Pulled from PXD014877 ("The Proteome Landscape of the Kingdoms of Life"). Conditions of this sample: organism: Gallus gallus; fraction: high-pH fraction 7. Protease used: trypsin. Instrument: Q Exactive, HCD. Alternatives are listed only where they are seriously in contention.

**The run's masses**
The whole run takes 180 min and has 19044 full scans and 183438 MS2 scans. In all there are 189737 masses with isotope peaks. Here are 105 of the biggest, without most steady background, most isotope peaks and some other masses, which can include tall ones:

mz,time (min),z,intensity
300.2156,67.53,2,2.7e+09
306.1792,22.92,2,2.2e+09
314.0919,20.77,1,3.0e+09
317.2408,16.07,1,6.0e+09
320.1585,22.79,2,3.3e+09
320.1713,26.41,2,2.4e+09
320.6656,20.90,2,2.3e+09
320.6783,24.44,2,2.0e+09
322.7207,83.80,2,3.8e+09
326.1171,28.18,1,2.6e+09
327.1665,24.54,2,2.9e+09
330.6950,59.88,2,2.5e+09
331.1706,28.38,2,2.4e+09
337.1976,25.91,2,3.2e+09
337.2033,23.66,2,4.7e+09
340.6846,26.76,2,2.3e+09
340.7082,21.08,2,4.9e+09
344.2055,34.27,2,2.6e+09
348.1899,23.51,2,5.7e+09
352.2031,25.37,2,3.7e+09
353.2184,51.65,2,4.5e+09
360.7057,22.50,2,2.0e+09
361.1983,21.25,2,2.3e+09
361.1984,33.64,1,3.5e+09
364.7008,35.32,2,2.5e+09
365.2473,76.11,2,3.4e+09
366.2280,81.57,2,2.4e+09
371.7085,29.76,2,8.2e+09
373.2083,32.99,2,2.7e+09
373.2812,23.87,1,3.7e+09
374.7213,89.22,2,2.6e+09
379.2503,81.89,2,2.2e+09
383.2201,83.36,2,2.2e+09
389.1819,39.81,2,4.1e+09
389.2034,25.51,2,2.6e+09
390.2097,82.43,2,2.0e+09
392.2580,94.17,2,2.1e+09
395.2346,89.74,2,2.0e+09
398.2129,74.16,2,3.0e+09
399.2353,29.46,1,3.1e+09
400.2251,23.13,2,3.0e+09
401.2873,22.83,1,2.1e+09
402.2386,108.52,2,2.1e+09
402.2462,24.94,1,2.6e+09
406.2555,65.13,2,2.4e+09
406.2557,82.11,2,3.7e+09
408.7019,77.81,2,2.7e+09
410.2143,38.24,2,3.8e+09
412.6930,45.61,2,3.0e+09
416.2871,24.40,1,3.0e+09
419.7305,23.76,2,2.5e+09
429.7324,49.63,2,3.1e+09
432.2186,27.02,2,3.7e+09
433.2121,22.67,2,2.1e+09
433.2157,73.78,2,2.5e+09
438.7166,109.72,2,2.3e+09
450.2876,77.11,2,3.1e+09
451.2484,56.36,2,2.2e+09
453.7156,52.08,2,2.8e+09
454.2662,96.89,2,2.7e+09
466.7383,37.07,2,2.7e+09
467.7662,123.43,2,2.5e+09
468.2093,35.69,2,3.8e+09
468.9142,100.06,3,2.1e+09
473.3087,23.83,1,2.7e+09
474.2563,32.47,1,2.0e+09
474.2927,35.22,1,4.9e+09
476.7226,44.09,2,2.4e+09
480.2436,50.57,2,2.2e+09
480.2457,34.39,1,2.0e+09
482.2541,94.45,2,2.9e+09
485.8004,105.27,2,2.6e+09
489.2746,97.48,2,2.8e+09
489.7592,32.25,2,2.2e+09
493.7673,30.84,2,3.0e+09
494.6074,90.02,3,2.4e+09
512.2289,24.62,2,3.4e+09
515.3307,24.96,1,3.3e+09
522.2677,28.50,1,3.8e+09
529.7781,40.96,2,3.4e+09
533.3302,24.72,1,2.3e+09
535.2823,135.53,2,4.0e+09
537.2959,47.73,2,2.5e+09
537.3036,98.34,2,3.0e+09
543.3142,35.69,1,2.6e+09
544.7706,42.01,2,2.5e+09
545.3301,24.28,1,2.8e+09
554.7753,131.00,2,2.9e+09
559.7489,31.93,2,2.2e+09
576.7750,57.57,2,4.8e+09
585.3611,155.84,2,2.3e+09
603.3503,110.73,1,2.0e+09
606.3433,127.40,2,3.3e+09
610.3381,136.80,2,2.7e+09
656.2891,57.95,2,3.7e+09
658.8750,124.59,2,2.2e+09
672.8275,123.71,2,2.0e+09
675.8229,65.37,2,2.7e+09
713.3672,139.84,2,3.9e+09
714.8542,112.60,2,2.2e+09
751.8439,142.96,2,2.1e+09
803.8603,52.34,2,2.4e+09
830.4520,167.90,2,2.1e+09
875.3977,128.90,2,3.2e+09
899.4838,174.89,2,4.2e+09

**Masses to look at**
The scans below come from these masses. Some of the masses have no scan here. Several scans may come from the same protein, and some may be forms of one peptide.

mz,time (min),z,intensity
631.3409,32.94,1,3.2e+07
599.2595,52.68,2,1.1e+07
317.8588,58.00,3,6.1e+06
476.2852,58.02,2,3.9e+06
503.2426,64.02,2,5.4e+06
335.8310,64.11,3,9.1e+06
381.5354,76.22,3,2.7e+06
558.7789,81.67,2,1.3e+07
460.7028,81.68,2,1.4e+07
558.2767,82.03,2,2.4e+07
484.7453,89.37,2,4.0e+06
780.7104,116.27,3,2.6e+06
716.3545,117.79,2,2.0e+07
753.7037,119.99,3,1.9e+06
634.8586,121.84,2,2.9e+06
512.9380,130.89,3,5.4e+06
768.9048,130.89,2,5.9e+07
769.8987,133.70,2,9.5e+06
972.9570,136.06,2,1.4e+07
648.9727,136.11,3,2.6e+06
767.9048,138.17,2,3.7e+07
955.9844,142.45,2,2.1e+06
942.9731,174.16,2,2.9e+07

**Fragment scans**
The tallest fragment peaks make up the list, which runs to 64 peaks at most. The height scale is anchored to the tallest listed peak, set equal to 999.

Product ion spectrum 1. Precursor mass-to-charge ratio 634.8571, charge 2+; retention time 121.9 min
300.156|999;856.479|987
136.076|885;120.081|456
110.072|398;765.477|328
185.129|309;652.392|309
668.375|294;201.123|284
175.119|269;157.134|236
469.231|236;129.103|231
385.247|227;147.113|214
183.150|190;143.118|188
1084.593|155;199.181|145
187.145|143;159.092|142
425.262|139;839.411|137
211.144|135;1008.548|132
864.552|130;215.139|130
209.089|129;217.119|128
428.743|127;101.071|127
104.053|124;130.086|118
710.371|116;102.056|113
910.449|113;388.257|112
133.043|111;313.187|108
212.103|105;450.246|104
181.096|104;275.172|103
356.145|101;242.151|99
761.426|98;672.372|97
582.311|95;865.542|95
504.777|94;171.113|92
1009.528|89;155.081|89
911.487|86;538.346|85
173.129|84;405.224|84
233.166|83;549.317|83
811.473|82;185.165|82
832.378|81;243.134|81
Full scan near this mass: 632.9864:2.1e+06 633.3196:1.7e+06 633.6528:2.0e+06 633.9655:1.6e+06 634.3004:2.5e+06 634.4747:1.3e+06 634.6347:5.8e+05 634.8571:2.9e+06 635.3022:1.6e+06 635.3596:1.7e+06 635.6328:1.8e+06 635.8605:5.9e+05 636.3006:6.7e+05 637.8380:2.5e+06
Peptide matches:
1) LADIPEEIIQK [0.99]
Assigned peaks:
101.071: immonium Q
102.056: immonium E
129.103: y1-H2O
130.086: y1-NH3
147.113: y1
157.134: a2
185.129: b2
275.172: y2
300.156: b3
356.145: int PEE
388.257: y3
428.743: y7^2+
469.231: int IPEE
582.311: int PEEII
710.371: int PEEIIQ
856.479: y7
1084.593: y9
Likely interfering peptide: EPDPNC[Carbamidomethyl]C[Carbamidomethyl]YVINLHIR [z=3] - y1 175.119, y3 425.262, y4 538.346, y5 652.392, y6 765.477

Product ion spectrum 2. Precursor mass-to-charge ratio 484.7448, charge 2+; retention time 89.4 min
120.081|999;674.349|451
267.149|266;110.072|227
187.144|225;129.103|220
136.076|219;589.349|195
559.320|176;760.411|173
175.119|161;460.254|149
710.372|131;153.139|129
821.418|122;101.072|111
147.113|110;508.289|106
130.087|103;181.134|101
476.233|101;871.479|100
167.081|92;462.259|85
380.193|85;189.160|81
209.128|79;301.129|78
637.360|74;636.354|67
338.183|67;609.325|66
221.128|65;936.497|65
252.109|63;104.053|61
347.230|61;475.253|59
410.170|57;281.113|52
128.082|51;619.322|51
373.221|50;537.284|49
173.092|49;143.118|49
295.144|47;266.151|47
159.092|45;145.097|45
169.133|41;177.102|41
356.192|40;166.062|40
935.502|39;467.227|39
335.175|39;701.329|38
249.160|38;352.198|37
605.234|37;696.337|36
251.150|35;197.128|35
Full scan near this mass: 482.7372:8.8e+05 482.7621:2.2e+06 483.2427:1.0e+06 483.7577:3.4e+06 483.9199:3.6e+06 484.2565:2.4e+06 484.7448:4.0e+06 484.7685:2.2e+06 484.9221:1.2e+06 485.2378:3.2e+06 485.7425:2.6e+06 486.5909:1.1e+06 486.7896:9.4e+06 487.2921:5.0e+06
Peptide matches:
1) FFDVSPTR [0.99]
Assigned peaks:
120.081: immonium F
175.119: y1
267.149: a2
295.144: b2
356.192: y3-NH3
373.221: y3
410.170: b3
460.254: y4
476.233: precursor-NH3^2+
559.320: y5
674.349: y6
821.418: y7

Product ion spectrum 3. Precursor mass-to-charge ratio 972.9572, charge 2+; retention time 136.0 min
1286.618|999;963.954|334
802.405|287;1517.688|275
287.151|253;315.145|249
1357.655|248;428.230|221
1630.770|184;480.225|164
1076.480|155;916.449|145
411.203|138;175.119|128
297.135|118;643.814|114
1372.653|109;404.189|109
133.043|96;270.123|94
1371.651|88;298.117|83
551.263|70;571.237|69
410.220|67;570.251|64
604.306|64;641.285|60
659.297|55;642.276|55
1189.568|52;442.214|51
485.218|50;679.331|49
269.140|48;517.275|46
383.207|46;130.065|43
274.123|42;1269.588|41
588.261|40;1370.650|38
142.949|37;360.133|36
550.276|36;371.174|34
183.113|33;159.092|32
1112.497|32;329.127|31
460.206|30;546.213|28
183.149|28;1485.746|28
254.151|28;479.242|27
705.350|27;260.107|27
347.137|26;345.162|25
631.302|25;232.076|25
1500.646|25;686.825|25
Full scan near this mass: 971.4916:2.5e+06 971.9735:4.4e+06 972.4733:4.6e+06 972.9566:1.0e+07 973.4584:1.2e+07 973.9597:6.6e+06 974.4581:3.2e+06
Peptide matches:
1) QWLC[Carbamidomethyl]APLC[Carbamidomethyl]NPTSINDR [0.99]
Assigned peaks:
133.043: immonium C(cam)
159.092: immonium W
175.119: y1
232.076: int C[Carbamidomethyl]A
274.123: int LC[Carbamidomethyl]
287.151: a2
297.135: b2-H2O
298.117: b2-NH3
315.145: b2
329.127: int C[Carbamidomethyl]AP
345.162: int LC[Carbamidomethyl]A
371.174: int PLC[Carbamidomethyl]
404.189: y3
410.220: b3-H2O
411.203: b3-NH3
428.230: b3
442.214: int LC[Carbamidomethyl]AP
460.206: int WLC[Carbamidomethyl]
485.218: int PLC[Carbamidomethyl]N
517.275: y4
570.251: b4-H2O
571.237: b4-NH3
588.261: b4
604.306: y5
631.302: a5
641.285: b5-H2O
642.276: b5-NH3
643.814: y11^2+
659.297: b5
679.331: y12^2+
705.350: y6
802.405: y7
916.449: y8
963.954: precursor-H2O^2+
1076.480: y9
1189.568: y10
1269.588: y11-NH3
1286.618: y11
1357.655: y12
1500.646: y13-NH3
1517.688: y13
1630.770: y14

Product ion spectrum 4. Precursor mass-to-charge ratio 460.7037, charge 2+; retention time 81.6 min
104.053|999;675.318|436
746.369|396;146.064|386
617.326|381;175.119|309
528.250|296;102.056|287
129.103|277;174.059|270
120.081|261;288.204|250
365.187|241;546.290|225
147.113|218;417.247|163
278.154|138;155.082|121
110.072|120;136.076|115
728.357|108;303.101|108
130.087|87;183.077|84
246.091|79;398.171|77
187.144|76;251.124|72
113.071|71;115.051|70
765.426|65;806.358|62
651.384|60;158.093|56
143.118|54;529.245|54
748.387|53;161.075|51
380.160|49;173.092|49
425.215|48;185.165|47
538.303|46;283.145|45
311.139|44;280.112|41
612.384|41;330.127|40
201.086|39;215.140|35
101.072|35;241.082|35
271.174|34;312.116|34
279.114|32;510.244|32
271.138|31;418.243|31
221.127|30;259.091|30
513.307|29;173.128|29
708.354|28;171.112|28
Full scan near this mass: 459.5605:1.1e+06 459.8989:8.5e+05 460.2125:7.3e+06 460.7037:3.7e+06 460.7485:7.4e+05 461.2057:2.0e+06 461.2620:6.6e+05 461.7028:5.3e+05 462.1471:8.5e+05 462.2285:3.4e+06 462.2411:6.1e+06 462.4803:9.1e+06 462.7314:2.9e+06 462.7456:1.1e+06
Peptide matches:
1) GGMFYSMK [0.99]
Assigned peaks:
104.053: immonium M
115.051: b2
120.081: immonium F
129.103: y1-H2O
130.087: y1-NH3
136.076: immonium Y
147.113: y1
246.091: b3
278.154: y2
365.187: y3
380.160: int FYS-H2O
398.171: int FYS
510.244: y4-H2O
528.250: y4
675.318: y5
806.358: y6

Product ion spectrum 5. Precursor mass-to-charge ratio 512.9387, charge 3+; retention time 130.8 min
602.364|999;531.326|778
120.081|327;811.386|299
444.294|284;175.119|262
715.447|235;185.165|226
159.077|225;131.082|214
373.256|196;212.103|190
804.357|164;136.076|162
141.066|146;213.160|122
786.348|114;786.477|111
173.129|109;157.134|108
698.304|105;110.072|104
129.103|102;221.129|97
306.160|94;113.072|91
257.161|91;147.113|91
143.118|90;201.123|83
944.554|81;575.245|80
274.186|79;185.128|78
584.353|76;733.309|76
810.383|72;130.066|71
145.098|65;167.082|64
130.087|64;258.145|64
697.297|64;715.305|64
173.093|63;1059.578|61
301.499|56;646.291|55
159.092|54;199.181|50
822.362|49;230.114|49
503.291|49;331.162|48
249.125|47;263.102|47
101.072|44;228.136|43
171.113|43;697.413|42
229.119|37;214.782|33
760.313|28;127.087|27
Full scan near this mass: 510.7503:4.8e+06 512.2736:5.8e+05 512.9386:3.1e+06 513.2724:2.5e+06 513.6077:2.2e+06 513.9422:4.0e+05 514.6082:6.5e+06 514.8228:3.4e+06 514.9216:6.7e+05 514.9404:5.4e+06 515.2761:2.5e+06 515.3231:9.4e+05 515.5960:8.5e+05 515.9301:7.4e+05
Peptide matches:
1) GTATFDGTAIASAVVR [0.99]
Assigned peaks:
120.081: immonium F
131.082: a2
141.066: b2-H2O
143.118: int AV-CO
145.098: int TA-CO
157.134: int AI-CO
159.077: b2
171.113: int AV
173.093: int TA
175.119: y1
185.128: int AI
212.103: b3-H2O
221.129: int TF-CO
230.114: b3
249.125: int TF
257.161: y2-NH3
258.145: int SAV
263.102: int FD
274.186: y2
331.162: b4
373.256: y3
444.294: y4
531.326: y5
575.245: b6-H2O
584.353: y6-H2O
602.364: y6
715.447: y7
804.357: b9-H2O
822.362: b9
944.554: y10
1059.578: y11

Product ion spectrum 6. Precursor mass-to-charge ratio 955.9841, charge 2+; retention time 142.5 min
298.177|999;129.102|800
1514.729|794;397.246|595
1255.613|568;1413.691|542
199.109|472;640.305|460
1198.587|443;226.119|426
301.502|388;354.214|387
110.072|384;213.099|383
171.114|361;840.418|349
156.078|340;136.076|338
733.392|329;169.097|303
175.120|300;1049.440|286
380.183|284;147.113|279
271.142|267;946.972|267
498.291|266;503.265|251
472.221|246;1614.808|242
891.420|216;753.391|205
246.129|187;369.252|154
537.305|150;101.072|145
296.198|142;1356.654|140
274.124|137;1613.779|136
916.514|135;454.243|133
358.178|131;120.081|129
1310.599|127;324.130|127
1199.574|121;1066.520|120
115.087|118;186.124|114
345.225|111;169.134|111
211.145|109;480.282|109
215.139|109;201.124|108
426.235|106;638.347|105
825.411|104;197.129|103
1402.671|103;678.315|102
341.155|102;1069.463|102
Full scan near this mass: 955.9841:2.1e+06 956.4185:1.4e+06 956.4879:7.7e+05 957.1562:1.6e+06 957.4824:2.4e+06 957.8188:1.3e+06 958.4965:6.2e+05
Peptide matches:
1) TPVVTGTGPNFSLGELQGH [0.99]
Assigned peaks:
101.072: immonium Q
110.072: immonium H
120.081: immonium F
156.078: y1
169.134: int PV-CO
171.114: a2
197.129: int PV
199.109: b2
201.124: int VT
213.099: y2
296.198: int PVV
298.177: b3
324.130: y3-NH3
341.155: y3
369.252: a4
397.246: b4
454.243: y4
480.282: b5-H2O
498.291: b5
537.305: b6-H2O
638.347: b7-H2O
640.305: y6
753.391: y7
840.418: y8
946.972: precursor-H2O^2+
1198.587: y11
1255.613: y12
1356.654: y13
1413.691: y14
1514.729: y15
1613.779: y16

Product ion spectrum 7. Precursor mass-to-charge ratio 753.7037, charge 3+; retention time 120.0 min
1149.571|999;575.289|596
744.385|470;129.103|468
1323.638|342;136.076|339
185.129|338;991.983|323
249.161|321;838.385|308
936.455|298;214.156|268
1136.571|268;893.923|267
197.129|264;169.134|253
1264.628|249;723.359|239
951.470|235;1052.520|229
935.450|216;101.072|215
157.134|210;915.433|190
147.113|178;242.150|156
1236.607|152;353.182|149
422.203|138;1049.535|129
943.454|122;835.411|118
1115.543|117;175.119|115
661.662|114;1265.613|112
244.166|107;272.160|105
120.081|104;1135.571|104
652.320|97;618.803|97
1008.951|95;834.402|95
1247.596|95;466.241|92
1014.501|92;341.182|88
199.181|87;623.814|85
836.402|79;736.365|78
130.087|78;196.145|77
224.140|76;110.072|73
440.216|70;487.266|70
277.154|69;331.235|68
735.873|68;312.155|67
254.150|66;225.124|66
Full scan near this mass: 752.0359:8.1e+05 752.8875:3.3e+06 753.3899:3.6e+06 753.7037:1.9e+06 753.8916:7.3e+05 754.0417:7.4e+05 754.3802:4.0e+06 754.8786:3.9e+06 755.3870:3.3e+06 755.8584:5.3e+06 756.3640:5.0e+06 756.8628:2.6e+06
Peptide matches:
1) YIPVDADNAK[Carbamidomethyl]TVSSSNFFAR [0.35]
Assigned peaks:
120.081: immonium F
136.076: immonium Y
175.119: y1
249.161: a2
277.154: b2
312.155: int PVD
661.662: y18^3+
723.359: y6-H2O
836.402: y15^2+
893.923: y16^2+
915.433: y8
943.454: y17^2+
991.983: y18^2+
1014.501: y9
1115.543: y10

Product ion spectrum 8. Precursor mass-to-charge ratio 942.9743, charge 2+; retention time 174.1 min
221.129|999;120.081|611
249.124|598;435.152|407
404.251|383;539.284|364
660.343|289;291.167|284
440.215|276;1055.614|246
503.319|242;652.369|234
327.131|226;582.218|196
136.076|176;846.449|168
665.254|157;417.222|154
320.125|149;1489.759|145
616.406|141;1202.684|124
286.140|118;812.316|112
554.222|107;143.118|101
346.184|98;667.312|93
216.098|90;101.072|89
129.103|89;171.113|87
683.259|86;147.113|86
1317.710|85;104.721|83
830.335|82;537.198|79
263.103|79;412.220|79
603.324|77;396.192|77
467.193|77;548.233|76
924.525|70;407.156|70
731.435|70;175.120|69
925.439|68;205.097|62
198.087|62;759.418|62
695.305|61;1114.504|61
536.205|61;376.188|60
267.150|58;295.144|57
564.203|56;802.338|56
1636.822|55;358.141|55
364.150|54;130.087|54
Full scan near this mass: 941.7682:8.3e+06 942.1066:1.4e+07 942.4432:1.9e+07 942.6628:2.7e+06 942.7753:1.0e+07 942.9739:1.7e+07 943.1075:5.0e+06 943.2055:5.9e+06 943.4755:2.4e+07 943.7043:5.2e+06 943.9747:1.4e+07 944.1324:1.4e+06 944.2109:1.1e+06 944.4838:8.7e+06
Peptide matches:
1) TFFGDDFIPNDIVIGSK [0.99]
Assigned peaks:
120.081: immonium F
129.103: y1-H2O
130.087: y1-NH3
143.118: int IG-CO
147.113: y1
171.113: int IG
205.097: int FG
221.129: a2
249.124: b2
263.103: int DF
267.150: int FF-CO
291.167: y3
295.144: int FF
320.125: int FGD
327.131: int PND
376.188: int DFI
396.192: b3
404.251: y4
435.152: int FGDD
440.215: int IPND
467.193: int FFGD
503.319: y5
539.284: int PNDIV
616.406: y6
652.369: int PNDIVI
665.254: b6-H2O
731.435: y7
802.338: a7
830.335: b7
924.525: y9-H2O
1055.614: y10
1202.684: y11
1317.710: y12
1489.759: y14
1636.822: y15

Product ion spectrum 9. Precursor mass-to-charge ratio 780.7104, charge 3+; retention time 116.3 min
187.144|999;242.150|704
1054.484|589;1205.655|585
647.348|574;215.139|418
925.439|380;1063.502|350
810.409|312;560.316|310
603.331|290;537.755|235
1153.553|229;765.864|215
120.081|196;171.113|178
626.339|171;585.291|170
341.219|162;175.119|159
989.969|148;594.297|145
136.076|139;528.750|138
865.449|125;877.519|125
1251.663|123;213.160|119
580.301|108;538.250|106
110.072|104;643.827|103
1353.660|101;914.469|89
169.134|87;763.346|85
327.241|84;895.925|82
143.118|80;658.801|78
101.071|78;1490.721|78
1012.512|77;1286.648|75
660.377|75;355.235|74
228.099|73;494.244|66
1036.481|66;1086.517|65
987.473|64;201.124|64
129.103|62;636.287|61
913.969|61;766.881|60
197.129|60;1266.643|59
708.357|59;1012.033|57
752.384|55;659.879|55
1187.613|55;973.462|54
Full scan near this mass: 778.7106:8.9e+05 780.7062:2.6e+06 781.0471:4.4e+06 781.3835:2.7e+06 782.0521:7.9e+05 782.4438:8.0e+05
Peptide matches:
1) TLFSTHYHSLVEDYSGSAAVR [0.99]
Assigned peaks:
110.072: immonium H
120.081: immonium F
136.076: immonium Y
143.118: int AV-CO
171.113: int AV
175.119: y1
187.144: a2
197.129: b2-H2O
201.124: int SL
213.160: int LV
215.139: b2
242.150: int AAV
494.244: b8^2+
528.750: b9-H2O^2+
537.755: b9^2+
560.316: y6
585.291: b10-H2O^2+
594.297: b10^2+
643.827: b11^2+
647.348: y7
708.357: b12^2+
765.864: b13^2+
810.409: y8
895.925: y16^2+
925.439: y9
987.473: b8
989.969: y18^2+
1036.481: y10-H2O
1054.484: y10
1063.502: y19^2+
1153.553: y11
1266.643: y12
1286.648: b11
1353.660: y13
1490.721: y14

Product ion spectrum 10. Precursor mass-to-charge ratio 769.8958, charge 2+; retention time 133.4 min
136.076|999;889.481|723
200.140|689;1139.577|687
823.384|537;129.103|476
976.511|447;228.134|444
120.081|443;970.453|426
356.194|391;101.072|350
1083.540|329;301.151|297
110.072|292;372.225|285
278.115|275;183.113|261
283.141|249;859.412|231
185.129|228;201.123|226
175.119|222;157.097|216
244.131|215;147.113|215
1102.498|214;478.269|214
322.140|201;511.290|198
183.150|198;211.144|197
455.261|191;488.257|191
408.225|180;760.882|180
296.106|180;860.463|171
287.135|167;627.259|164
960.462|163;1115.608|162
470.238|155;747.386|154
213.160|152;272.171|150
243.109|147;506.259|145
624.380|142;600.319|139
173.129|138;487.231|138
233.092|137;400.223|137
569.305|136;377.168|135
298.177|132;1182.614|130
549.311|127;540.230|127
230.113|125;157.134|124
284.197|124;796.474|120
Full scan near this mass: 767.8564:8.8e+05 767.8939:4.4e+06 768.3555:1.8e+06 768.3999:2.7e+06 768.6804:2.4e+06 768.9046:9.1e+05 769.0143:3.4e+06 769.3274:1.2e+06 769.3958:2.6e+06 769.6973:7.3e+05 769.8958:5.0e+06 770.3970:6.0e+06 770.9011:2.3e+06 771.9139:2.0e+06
Peptide matches:
1) GVSGVYSPGDLVW[Trp->Kynurenin]AK [0.90]
Assigned peaks:
129.103: a2
136.076: immonium Y
147.113: y1
157.097: b2
200.140: y2-H2O
201.123: y2-NH3
244.131: b3
283.141: b4-H2O
301.151: b4
372.225: a5
400.223: b5
408.225: y3
889.481: y8
976.511: y9
1139.577: y10

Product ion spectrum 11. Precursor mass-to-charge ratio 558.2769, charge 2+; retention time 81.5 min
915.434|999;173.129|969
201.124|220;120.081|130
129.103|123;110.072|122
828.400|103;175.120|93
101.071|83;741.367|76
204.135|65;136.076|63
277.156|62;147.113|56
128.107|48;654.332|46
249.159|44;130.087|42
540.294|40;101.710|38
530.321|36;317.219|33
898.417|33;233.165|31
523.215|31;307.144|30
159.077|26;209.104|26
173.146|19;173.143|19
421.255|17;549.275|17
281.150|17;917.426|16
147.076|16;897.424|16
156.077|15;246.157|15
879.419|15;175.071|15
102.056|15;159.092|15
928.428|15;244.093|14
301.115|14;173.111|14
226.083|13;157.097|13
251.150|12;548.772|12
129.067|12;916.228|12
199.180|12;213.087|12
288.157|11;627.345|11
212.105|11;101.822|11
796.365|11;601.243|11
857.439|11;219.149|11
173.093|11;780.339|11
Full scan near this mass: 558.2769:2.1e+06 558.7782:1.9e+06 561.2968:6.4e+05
Peptide matches:
1) TVSSSNFFAR [0.99]
Assigned peaks:
120.081: immonium F
147.076: int SS-CO
173.129: a2
175.071: int SS
175.120: y1
201.124: b2
246.157: y2
288.157: b3
540.294: y4
549.275: precursor-H2O^2+
654.332: y5
741.367: y6
828.400: y7
897.424: y8-H2O
898.417: y8-NH3
915.434: y8

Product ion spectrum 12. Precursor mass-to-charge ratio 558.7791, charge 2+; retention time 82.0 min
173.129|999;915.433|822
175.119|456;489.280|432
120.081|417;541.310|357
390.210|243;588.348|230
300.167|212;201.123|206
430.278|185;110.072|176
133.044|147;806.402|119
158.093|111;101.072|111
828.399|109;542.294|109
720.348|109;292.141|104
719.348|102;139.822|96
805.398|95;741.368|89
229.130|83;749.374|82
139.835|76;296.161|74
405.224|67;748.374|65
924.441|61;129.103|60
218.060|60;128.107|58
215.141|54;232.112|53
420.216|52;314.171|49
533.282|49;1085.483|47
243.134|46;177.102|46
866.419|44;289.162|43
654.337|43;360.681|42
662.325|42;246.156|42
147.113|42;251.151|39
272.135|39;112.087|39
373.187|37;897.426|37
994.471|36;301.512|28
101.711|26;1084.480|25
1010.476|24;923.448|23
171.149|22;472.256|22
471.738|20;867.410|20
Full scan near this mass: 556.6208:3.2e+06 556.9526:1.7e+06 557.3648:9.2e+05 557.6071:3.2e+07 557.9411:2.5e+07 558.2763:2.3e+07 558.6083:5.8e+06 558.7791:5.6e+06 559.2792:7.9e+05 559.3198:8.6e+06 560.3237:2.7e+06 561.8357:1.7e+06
Peptide matches:
1) TVSSSNFFAR via the M+1 peak [0.99]
Assigned peaks:
112.087: immonium R-NH3
120.081: immonium F
158.093: y1-NH3
173.129: a2
175.119: y1
201.123: b2
229.130: y2-NH3
246.156: y2
654.337: y5
741.368: y6
828.399: y7
897.426: y8-H2O
915.433: y8

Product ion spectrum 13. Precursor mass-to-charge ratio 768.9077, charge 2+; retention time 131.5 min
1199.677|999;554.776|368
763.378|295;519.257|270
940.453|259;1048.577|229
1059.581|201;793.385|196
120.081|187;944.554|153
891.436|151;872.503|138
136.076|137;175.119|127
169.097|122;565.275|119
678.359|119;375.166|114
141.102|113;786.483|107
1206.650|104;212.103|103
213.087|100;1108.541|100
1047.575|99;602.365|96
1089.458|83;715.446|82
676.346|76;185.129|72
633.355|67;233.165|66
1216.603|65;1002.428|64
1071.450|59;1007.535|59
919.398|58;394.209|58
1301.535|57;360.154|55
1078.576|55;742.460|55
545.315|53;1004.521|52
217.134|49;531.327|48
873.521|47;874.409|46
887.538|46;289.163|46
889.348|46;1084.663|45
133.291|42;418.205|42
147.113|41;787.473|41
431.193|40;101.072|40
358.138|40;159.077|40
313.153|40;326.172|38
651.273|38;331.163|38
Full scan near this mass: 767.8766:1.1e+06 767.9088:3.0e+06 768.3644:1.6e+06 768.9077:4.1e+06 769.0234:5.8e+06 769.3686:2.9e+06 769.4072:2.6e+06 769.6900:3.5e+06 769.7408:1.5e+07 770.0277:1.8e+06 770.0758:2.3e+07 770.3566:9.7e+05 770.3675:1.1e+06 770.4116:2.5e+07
The same neutral mass as scan 5, in a different charge state. Shared peaks include scan 5's b2, b4, y1, y5, y6, y7, y10 and y11.
Peptide matches:
1) GTATFDGTAIASAVVR [0.99]
Assigned peaks:
120.081: immonium F
159.077: b2
175.119: y1
212.103: b3-H2O
313.153: b4-H2O
331.163: b4
531.327: y5
602.365: y6
715.446: y7
786.483: y8
887.538: y9
944.554: y10
1059.581: y11
1206.650: y12

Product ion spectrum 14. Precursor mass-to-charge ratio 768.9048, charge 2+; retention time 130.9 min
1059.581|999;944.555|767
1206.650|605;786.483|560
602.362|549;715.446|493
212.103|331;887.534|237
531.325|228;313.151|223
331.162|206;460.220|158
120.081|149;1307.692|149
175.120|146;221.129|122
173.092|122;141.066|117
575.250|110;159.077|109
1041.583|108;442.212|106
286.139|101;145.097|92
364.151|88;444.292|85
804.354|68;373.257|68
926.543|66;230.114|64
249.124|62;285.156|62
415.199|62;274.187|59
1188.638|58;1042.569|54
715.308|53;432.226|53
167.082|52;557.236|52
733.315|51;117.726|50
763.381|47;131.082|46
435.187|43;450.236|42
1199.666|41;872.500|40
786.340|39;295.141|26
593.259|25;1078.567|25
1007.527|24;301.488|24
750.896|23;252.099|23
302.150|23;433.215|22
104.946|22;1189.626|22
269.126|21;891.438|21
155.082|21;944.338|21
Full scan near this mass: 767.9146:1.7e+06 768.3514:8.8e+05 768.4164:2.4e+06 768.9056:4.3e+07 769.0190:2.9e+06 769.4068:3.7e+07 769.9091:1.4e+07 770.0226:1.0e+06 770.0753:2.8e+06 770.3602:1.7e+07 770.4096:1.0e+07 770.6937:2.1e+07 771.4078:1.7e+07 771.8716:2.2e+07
Same neutral mass as scan 5, in a different charge state and at about the same time. The peaks in common include scan 5's y2, y3, y4, y5, y6, y7, y10 and y11.
Peptide matches:
1) GTATFDGTAIASAVVR [0.99]
Assigned peaks:
120.081: immonium F
131.082: a2
141.066: b2-H2O
145.097: int TA-CO
155.082: int TA-H2O
159.077: b2
173.092: int TA
175.120: y1
212.103: b3-H2O
221.129: int TF-CO
230.114: b3
249.124: int TF
274.187: y2
313.151: b4-H2O
331.162: b4
364.151: int TFD
373.257: y3
435.187: int ATFD
444.292: y4
460.220: b5-H2O
531.325: y5
575.250: b6-H2O
593.259: b6
602.362: y6
715.446: y7
733.315: b8-H2O
786.483: y8
804.354: b9-H2O
887.534: y9
926.543: y10-H2O
944.555: y10
1041.583: y11-H2O
1059.581: y11
1188.638: y12-H2O
1189.626: y12-NH3
1206.650: y12
1307.692: y13

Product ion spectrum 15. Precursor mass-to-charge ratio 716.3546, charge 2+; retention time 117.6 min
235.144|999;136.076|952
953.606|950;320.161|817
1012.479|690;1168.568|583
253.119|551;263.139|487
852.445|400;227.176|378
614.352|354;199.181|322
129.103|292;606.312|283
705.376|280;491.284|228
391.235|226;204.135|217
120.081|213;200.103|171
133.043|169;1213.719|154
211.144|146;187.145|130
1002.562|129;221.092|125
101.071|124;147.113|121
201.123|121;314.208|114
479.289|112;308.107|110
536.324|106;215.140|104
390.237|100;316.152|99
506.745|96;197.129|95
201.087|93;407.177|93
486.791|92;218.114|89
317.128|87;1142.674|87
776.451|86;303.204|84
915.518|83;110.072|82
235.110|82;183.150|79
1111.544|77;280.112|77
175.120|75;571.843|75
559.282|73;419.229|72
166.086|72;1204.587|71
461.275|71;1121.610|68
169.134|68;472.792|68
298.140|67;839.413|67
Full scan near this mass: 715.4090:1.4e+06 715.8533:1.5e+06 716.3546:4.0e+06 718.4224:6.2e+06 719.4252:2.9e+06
Peptide matches:
1) VYGVC[Carbamidomethyl]FVDTSVGK via the M+1 peak [0.99]
Assigned peaks:
120.081: immonium F
129.103: y1-H2O
133.043: immonium C(cam)
136.076: immonium Y
147.113: y1
204.135: y2
221.092: int YG
235.144: a2
263.139: b2
280.112: int C[Carbamidomethyl]F-CO
298.140: int VDT-H2O
303.204: y3
308.107: int C[Carbamidomethyl]F
316.152: int VDT
317.128: int GVC[Carbamidomethyl]
320.161: b3
390.237: y4
391.235: a4
407.177: int VC[Carbamidomethyl]F
419.229: b4
491.284: y5
506.745: y9^2+
606.312: y6
705.376: y7
852.445: y8
1012.479: y9
1111.544: y10
1168.568: y11

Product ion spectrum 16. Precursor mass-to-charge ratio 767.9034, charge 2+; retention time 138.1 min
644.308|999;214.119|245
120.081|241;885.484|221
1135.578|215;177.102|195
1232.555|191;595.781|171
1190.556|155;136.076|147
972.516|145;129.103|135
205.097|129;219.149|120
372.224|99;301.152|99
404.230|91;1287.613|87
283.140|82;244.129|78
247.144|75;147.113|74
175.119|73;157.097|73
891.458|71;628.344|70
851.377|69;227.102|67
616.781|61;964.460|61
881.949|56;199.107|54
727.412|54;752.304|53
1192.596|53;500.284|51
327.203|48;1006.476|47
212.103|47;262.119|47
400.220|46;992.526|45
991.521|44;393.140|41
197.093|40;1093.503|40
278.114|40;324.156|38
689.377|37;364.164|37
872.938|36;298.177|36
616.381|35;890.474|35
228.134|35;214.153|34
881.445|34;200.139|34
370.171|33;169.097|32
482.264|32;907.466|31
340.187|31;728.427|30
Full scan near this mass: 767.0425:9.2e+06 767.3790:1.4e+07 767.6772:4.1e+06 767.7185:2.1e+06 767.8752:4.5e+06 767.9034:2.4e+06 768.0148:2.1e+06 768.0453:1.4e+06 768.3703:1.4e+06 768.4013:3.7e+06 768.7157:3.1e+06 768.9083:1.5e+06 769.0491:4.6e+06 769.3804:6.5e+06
Compared with scan 10, the neutral mass is about 3.98 Da lighter. Recurring here: scan 10's b2, b3, b4, b5 and y1. Moved by the same mass: that scan's y3 to 404.230, y8 to 885.484, y9 to 972.516, y10 to 1135.578.
Peptide matches:
1) GVSGVYSPGDLVWAK [0.90]
Assigned peaks:
129.103: a2
136.076: immonium Y
147.113: y1
157.097: b2
200.139: y2-H2O
244.129: b3
283.140: b4-H2O
301.152: b4
372.224: a5
400.220: b5
404.230: y3
482.264: int PGDLV
616.381: y5
885.484: y8
972.516: y9
1135.578: y10
Likely interfering peptide: VFPPEIVEQMGC[Carbamidomethyl]K [z=2] - b2 247.144, y3 364.164, y6 752.304, y7 851.377, y8 964.460, y9 1093.503, y10 1190.556, y11 1287.613

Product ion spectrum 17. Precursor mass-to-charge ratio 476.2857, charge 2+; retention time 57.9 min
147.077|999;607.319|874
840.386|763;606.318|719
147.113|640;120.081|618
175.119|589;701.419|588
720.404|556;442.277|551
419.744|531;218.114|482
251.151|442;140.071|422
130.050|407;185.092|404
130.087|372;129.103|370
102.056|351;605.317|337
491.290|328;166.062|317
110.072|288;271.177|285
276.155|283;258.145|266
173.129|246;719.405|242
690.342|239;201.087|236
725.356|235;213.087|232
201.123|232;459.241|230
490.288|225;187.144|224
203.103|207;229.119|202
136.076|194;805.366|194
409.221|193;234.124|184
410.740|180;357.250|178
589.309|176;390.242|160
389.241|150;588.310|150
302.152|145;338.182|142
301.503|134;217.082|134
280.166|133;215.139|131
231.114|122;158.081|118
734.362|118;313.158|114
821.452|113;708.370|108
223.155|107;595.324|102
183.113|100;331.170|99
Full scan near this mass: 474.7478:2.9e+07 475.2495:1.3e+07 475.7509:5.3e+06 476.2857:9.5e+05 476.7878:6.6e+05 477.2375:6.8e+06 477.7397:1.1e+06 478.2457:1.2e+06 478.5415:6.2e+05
Peptide matches:
1) IHSIGSPLK [0.80]
Assigned peaks:
110.072: immonium H
129.103: y1-H2O
130.087: y1-NH3
147.113: y1
223.155: a2
251.151: b2
338.182: b3
357.250: y3
410.740: y8-H2O^2+
419.744: y8^2+
595.324: b6
701.419: y7
821.452: y8-NH3

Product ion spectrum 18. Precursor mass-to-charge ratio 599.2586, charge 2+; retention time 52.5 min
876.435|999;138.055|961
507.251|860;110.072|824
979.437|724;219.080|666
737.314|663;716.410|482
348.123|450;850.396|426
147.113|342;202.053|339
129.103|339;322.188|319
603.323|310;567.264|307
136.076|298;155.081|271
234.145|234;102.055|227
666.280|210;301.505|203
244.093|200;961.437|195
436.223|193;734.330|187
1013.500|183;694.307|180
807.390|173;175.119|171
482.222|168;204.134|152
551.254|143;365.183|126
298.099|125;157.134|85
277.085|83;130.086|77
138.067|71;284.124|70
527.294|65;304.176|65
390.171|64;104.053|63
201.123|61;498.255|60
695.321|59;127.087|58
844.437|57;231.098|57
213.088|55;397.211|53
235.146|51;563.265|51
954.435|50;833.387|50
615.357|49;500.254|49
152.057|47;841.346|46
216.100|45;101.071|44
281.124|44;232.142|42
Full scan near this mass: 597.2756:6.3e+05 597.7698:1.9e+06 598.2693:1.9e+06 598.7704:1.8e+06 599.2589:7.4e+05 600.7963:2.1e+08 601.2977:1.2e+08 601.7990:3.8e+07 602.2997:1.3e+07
Peptide matches:
1) AM[Oxidation]ELADDAMSK [0.99]
Assigned peaks:
102.055: immonium E
104.053: immonium M
129.103: y1-H2O
130.086: y1-NH3
147.113: y1
155.081: b2-CH4SO
219.080: b2
234.145: y2
235.146: y2 isotope
284.124: b3-CH4SO
348.123: b3
365.183: y3
390.171: int M[Oxidation]EL
397.211: b4-CH4SO
436.223: y4
551.254: y5
567.264: precursor-CH4SO^2+
666.280: y6
737.314: y7
850.396: y8
961.437: y9-H2O
979.437: y9
Likely interfering peptide: GDAM[Oxidation]IMEETGK [z=2] - y2 204.134, b3 244.093, y5 563.265, y6 694.307, y7 807.390

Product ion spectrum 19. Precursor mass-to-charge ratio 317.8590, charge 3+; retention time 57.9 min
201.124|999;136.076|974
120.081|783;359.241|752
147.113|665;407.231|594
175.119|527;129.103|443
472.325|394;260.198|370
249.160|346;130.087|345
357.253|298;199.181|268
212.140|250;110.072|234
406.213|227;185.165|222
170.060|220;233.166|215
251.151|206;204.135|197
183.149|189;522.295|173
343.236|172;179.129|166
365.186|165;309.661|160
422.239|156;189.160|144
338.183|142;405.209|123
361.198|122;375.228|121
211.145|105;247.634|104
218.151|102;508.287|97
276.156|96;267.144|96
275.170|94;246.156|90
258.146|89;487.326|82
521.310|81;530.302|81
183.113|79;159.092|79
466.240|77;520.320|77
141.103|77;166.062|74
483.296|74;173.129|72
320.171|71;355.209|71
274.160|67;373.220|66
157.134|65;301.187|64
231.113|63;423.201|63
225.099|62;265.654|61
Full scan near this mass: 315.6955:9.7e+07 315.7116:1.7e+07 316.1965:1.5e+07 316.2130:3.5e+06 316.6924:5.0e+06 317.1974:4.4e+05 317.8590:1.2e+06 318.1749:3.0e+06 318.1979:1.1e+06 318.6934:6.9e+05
Peptide matches:
1) IHSIGSPLK [0.80]
Assigned peaks:
110.072: immonium H
129.103: y1-H2O
130.087: y1-NH3
147.113: y1
179.129: y3^2+
251.151: b2
260.198: y2
320.171: b3-H2O
338.183: b3
357.253: y3
483.296: y5-H2O
508.287: b5

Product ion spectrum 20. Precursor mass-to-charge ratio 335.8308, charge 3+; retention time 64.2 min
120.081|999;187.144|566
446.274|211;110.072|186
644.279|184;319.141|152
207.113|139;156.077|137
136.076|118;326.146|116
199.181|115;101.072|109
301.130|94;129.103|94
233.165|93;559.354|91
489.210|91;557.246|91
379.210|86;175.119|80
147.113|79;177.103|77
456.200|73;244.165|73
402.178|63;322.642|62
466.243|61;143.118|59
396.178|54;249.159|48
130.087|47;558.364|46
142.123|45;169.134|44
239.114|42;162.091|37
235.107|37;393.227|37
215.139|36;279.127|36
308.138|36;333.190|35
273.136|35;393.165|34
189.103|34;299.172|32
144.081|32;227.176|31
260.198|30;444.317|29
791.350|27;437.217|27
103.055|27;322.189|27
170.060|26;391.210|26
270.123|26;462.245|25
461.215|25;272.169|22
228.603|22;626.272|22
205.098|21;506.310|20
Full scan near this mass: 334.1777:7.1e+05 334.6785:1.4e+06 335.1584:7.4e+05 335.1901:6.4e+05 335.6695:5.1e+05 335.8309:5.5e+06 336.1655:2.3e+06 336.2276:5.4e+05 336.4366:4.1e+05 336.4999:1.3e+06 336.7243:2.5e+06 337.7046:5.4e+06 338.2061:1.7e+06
Relative to scan 9, the neutral mass is about 1334.64 Da lighter. The peaks in common include that scan's b2. Moved by the same mass, divided by the ion's charge: scan 9's y14 to 156.077 (y1 here), y16^2+ to 228.603 (y3^2+ here), y18^2+ to 322.642 (y5^2+ here), y19^2+ to 396.178 (y6^2+ here).
Peptide matches:
1) TLFSTHYH [0.99]
Assigned peaks:
110.072: immonium H
120.081: immonium F
136.076: immonium Y
156.077: y1
187.144: a2
207.113: int FS-CO
215.139: b2
228.603: y3^2+
235.107: int FS
239.114: int TH
270.123: y4-H2O^2+
279.127: y4^2+
301.130: y2-H2O
308.138: int STH-H2O
319.141: y2
322.642: y5^2+
326.146: int STH
396.178: y6^2+
402.178: int THY
456.200: y3
489.210: int STHY
557.246: y4
626.272: y5-H2O
644.279: y5
791.350: y6

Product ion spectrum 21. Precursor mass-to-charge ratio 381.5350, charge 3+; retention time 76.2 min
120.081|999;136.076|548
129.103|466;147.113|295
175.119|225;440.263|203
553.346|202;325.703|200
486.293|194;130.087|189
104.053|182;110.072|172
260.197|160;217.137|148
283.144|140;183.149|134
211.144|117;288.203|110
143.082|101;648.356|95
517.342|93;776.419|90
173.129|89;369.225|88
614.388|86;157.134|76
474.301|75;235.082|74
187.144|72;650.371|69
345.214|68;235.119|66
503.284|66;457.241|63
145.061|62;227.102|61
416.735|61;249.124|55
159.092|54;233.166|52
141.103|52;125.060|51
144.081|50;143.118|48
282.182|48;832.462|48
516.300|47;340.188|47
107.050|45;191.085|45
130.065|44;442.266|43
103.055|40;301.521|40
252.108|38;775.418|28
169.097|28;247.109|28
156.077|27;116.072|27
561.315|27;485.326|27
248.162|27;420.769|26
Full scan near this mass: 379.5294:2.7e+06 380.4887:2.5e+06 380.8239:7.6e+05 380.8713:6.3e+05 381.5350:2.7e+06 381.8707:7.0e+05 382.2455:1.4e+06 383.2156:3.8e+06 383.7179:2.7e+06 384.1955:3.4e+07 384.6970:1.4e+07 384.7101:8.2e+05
Peptide matches:
1) FYSMKPEIK [0.99]
Assigned peaks:
104.053: immonium M
120.081: immonium F
129.103: y1-H2O
130.087: y1-NH3
136.076: immonium Y
147.113: y1
227.102: int PE
260.197: y2
283.144: a2
340.188: int PEI
416.735: y7^2+
486.293: y4
614.388: y5
832.462: y7

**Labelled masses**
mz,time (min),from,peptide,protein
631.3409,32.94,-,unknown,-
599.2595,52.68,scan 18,AM[Oxidation]ELADDAMSK,MSH6
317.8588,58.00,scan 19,IHSIGSPLK (uncertain),"MSH6, if the peptide is right"
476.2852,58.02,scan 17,IHSIGSPLK (uncertain),"MSH6, if the peptide is right"
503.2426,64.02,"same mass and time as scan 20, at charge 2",TLFSTHYH,MSH6
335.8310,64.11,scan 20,TLFSTHYH,MSH6
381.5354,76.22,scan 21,FYSMKPEIK,MSH6
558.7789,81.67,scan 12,TVSSSNFFAR via the M+1 peak,MSH6
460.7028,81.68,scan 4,GGMFYSMK,MSH6
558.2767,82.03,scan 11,TVSSSNFFAR,MSH6
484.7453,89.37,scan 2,FFDVSPTR,MSH6
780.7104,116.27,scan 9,TLFSTHYHSLVEDYSGSAAVR,MSH6
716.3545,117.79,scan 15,VYGVC[Carbamidomethyl]FVDTSVGK via the M+1 peak,MSH6
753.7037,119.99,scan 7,YIPVDADNAK[Carbamidomethyl]TVSSSNFFAR (only a guess),"MSH6, if the peptide is right"
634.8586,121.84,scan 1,LADIPEEIIQK,MSH6
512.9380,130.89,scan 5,GTATFDGTAIASAVVR,MSH6
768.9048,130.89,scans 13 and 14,GTATFDGTAIASAVVR,MSH6
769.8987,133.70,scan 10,GVSGVYSPGDLVW[Trp->Kynurenin]AK,a variant or close relative of MSH6
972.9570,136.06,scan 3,QWLC[Carbamidomethyl]APLC[Carbamidomethyl]NPTSINDR,MSH6
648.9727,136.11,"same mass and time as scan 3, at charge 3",QWLC[Carbamidomethyl]APLC[Carbamidomethyl]NPTSINDR,MSH6
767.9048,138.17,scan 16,GVSGVYSPGDLVWAK,a variant or close relative of MSH6
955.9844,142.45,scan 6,TPVVTGTGPNFSLGELQGH,NFIC
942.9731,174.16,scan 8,TFFGDDFIPNDIVIGSK,MSH6

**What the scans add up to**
- Scans 1, 2, 3, 4, 5, 8, 9, 10, 11, 12, 13, 14, 15, 16, 18, 20 and 21: 13 peptides of DNA mismatch repair protein Msh6 (MSH6, E1BYJ2) or of its close relatives. Scans 7, 17 and 19 may belong here too.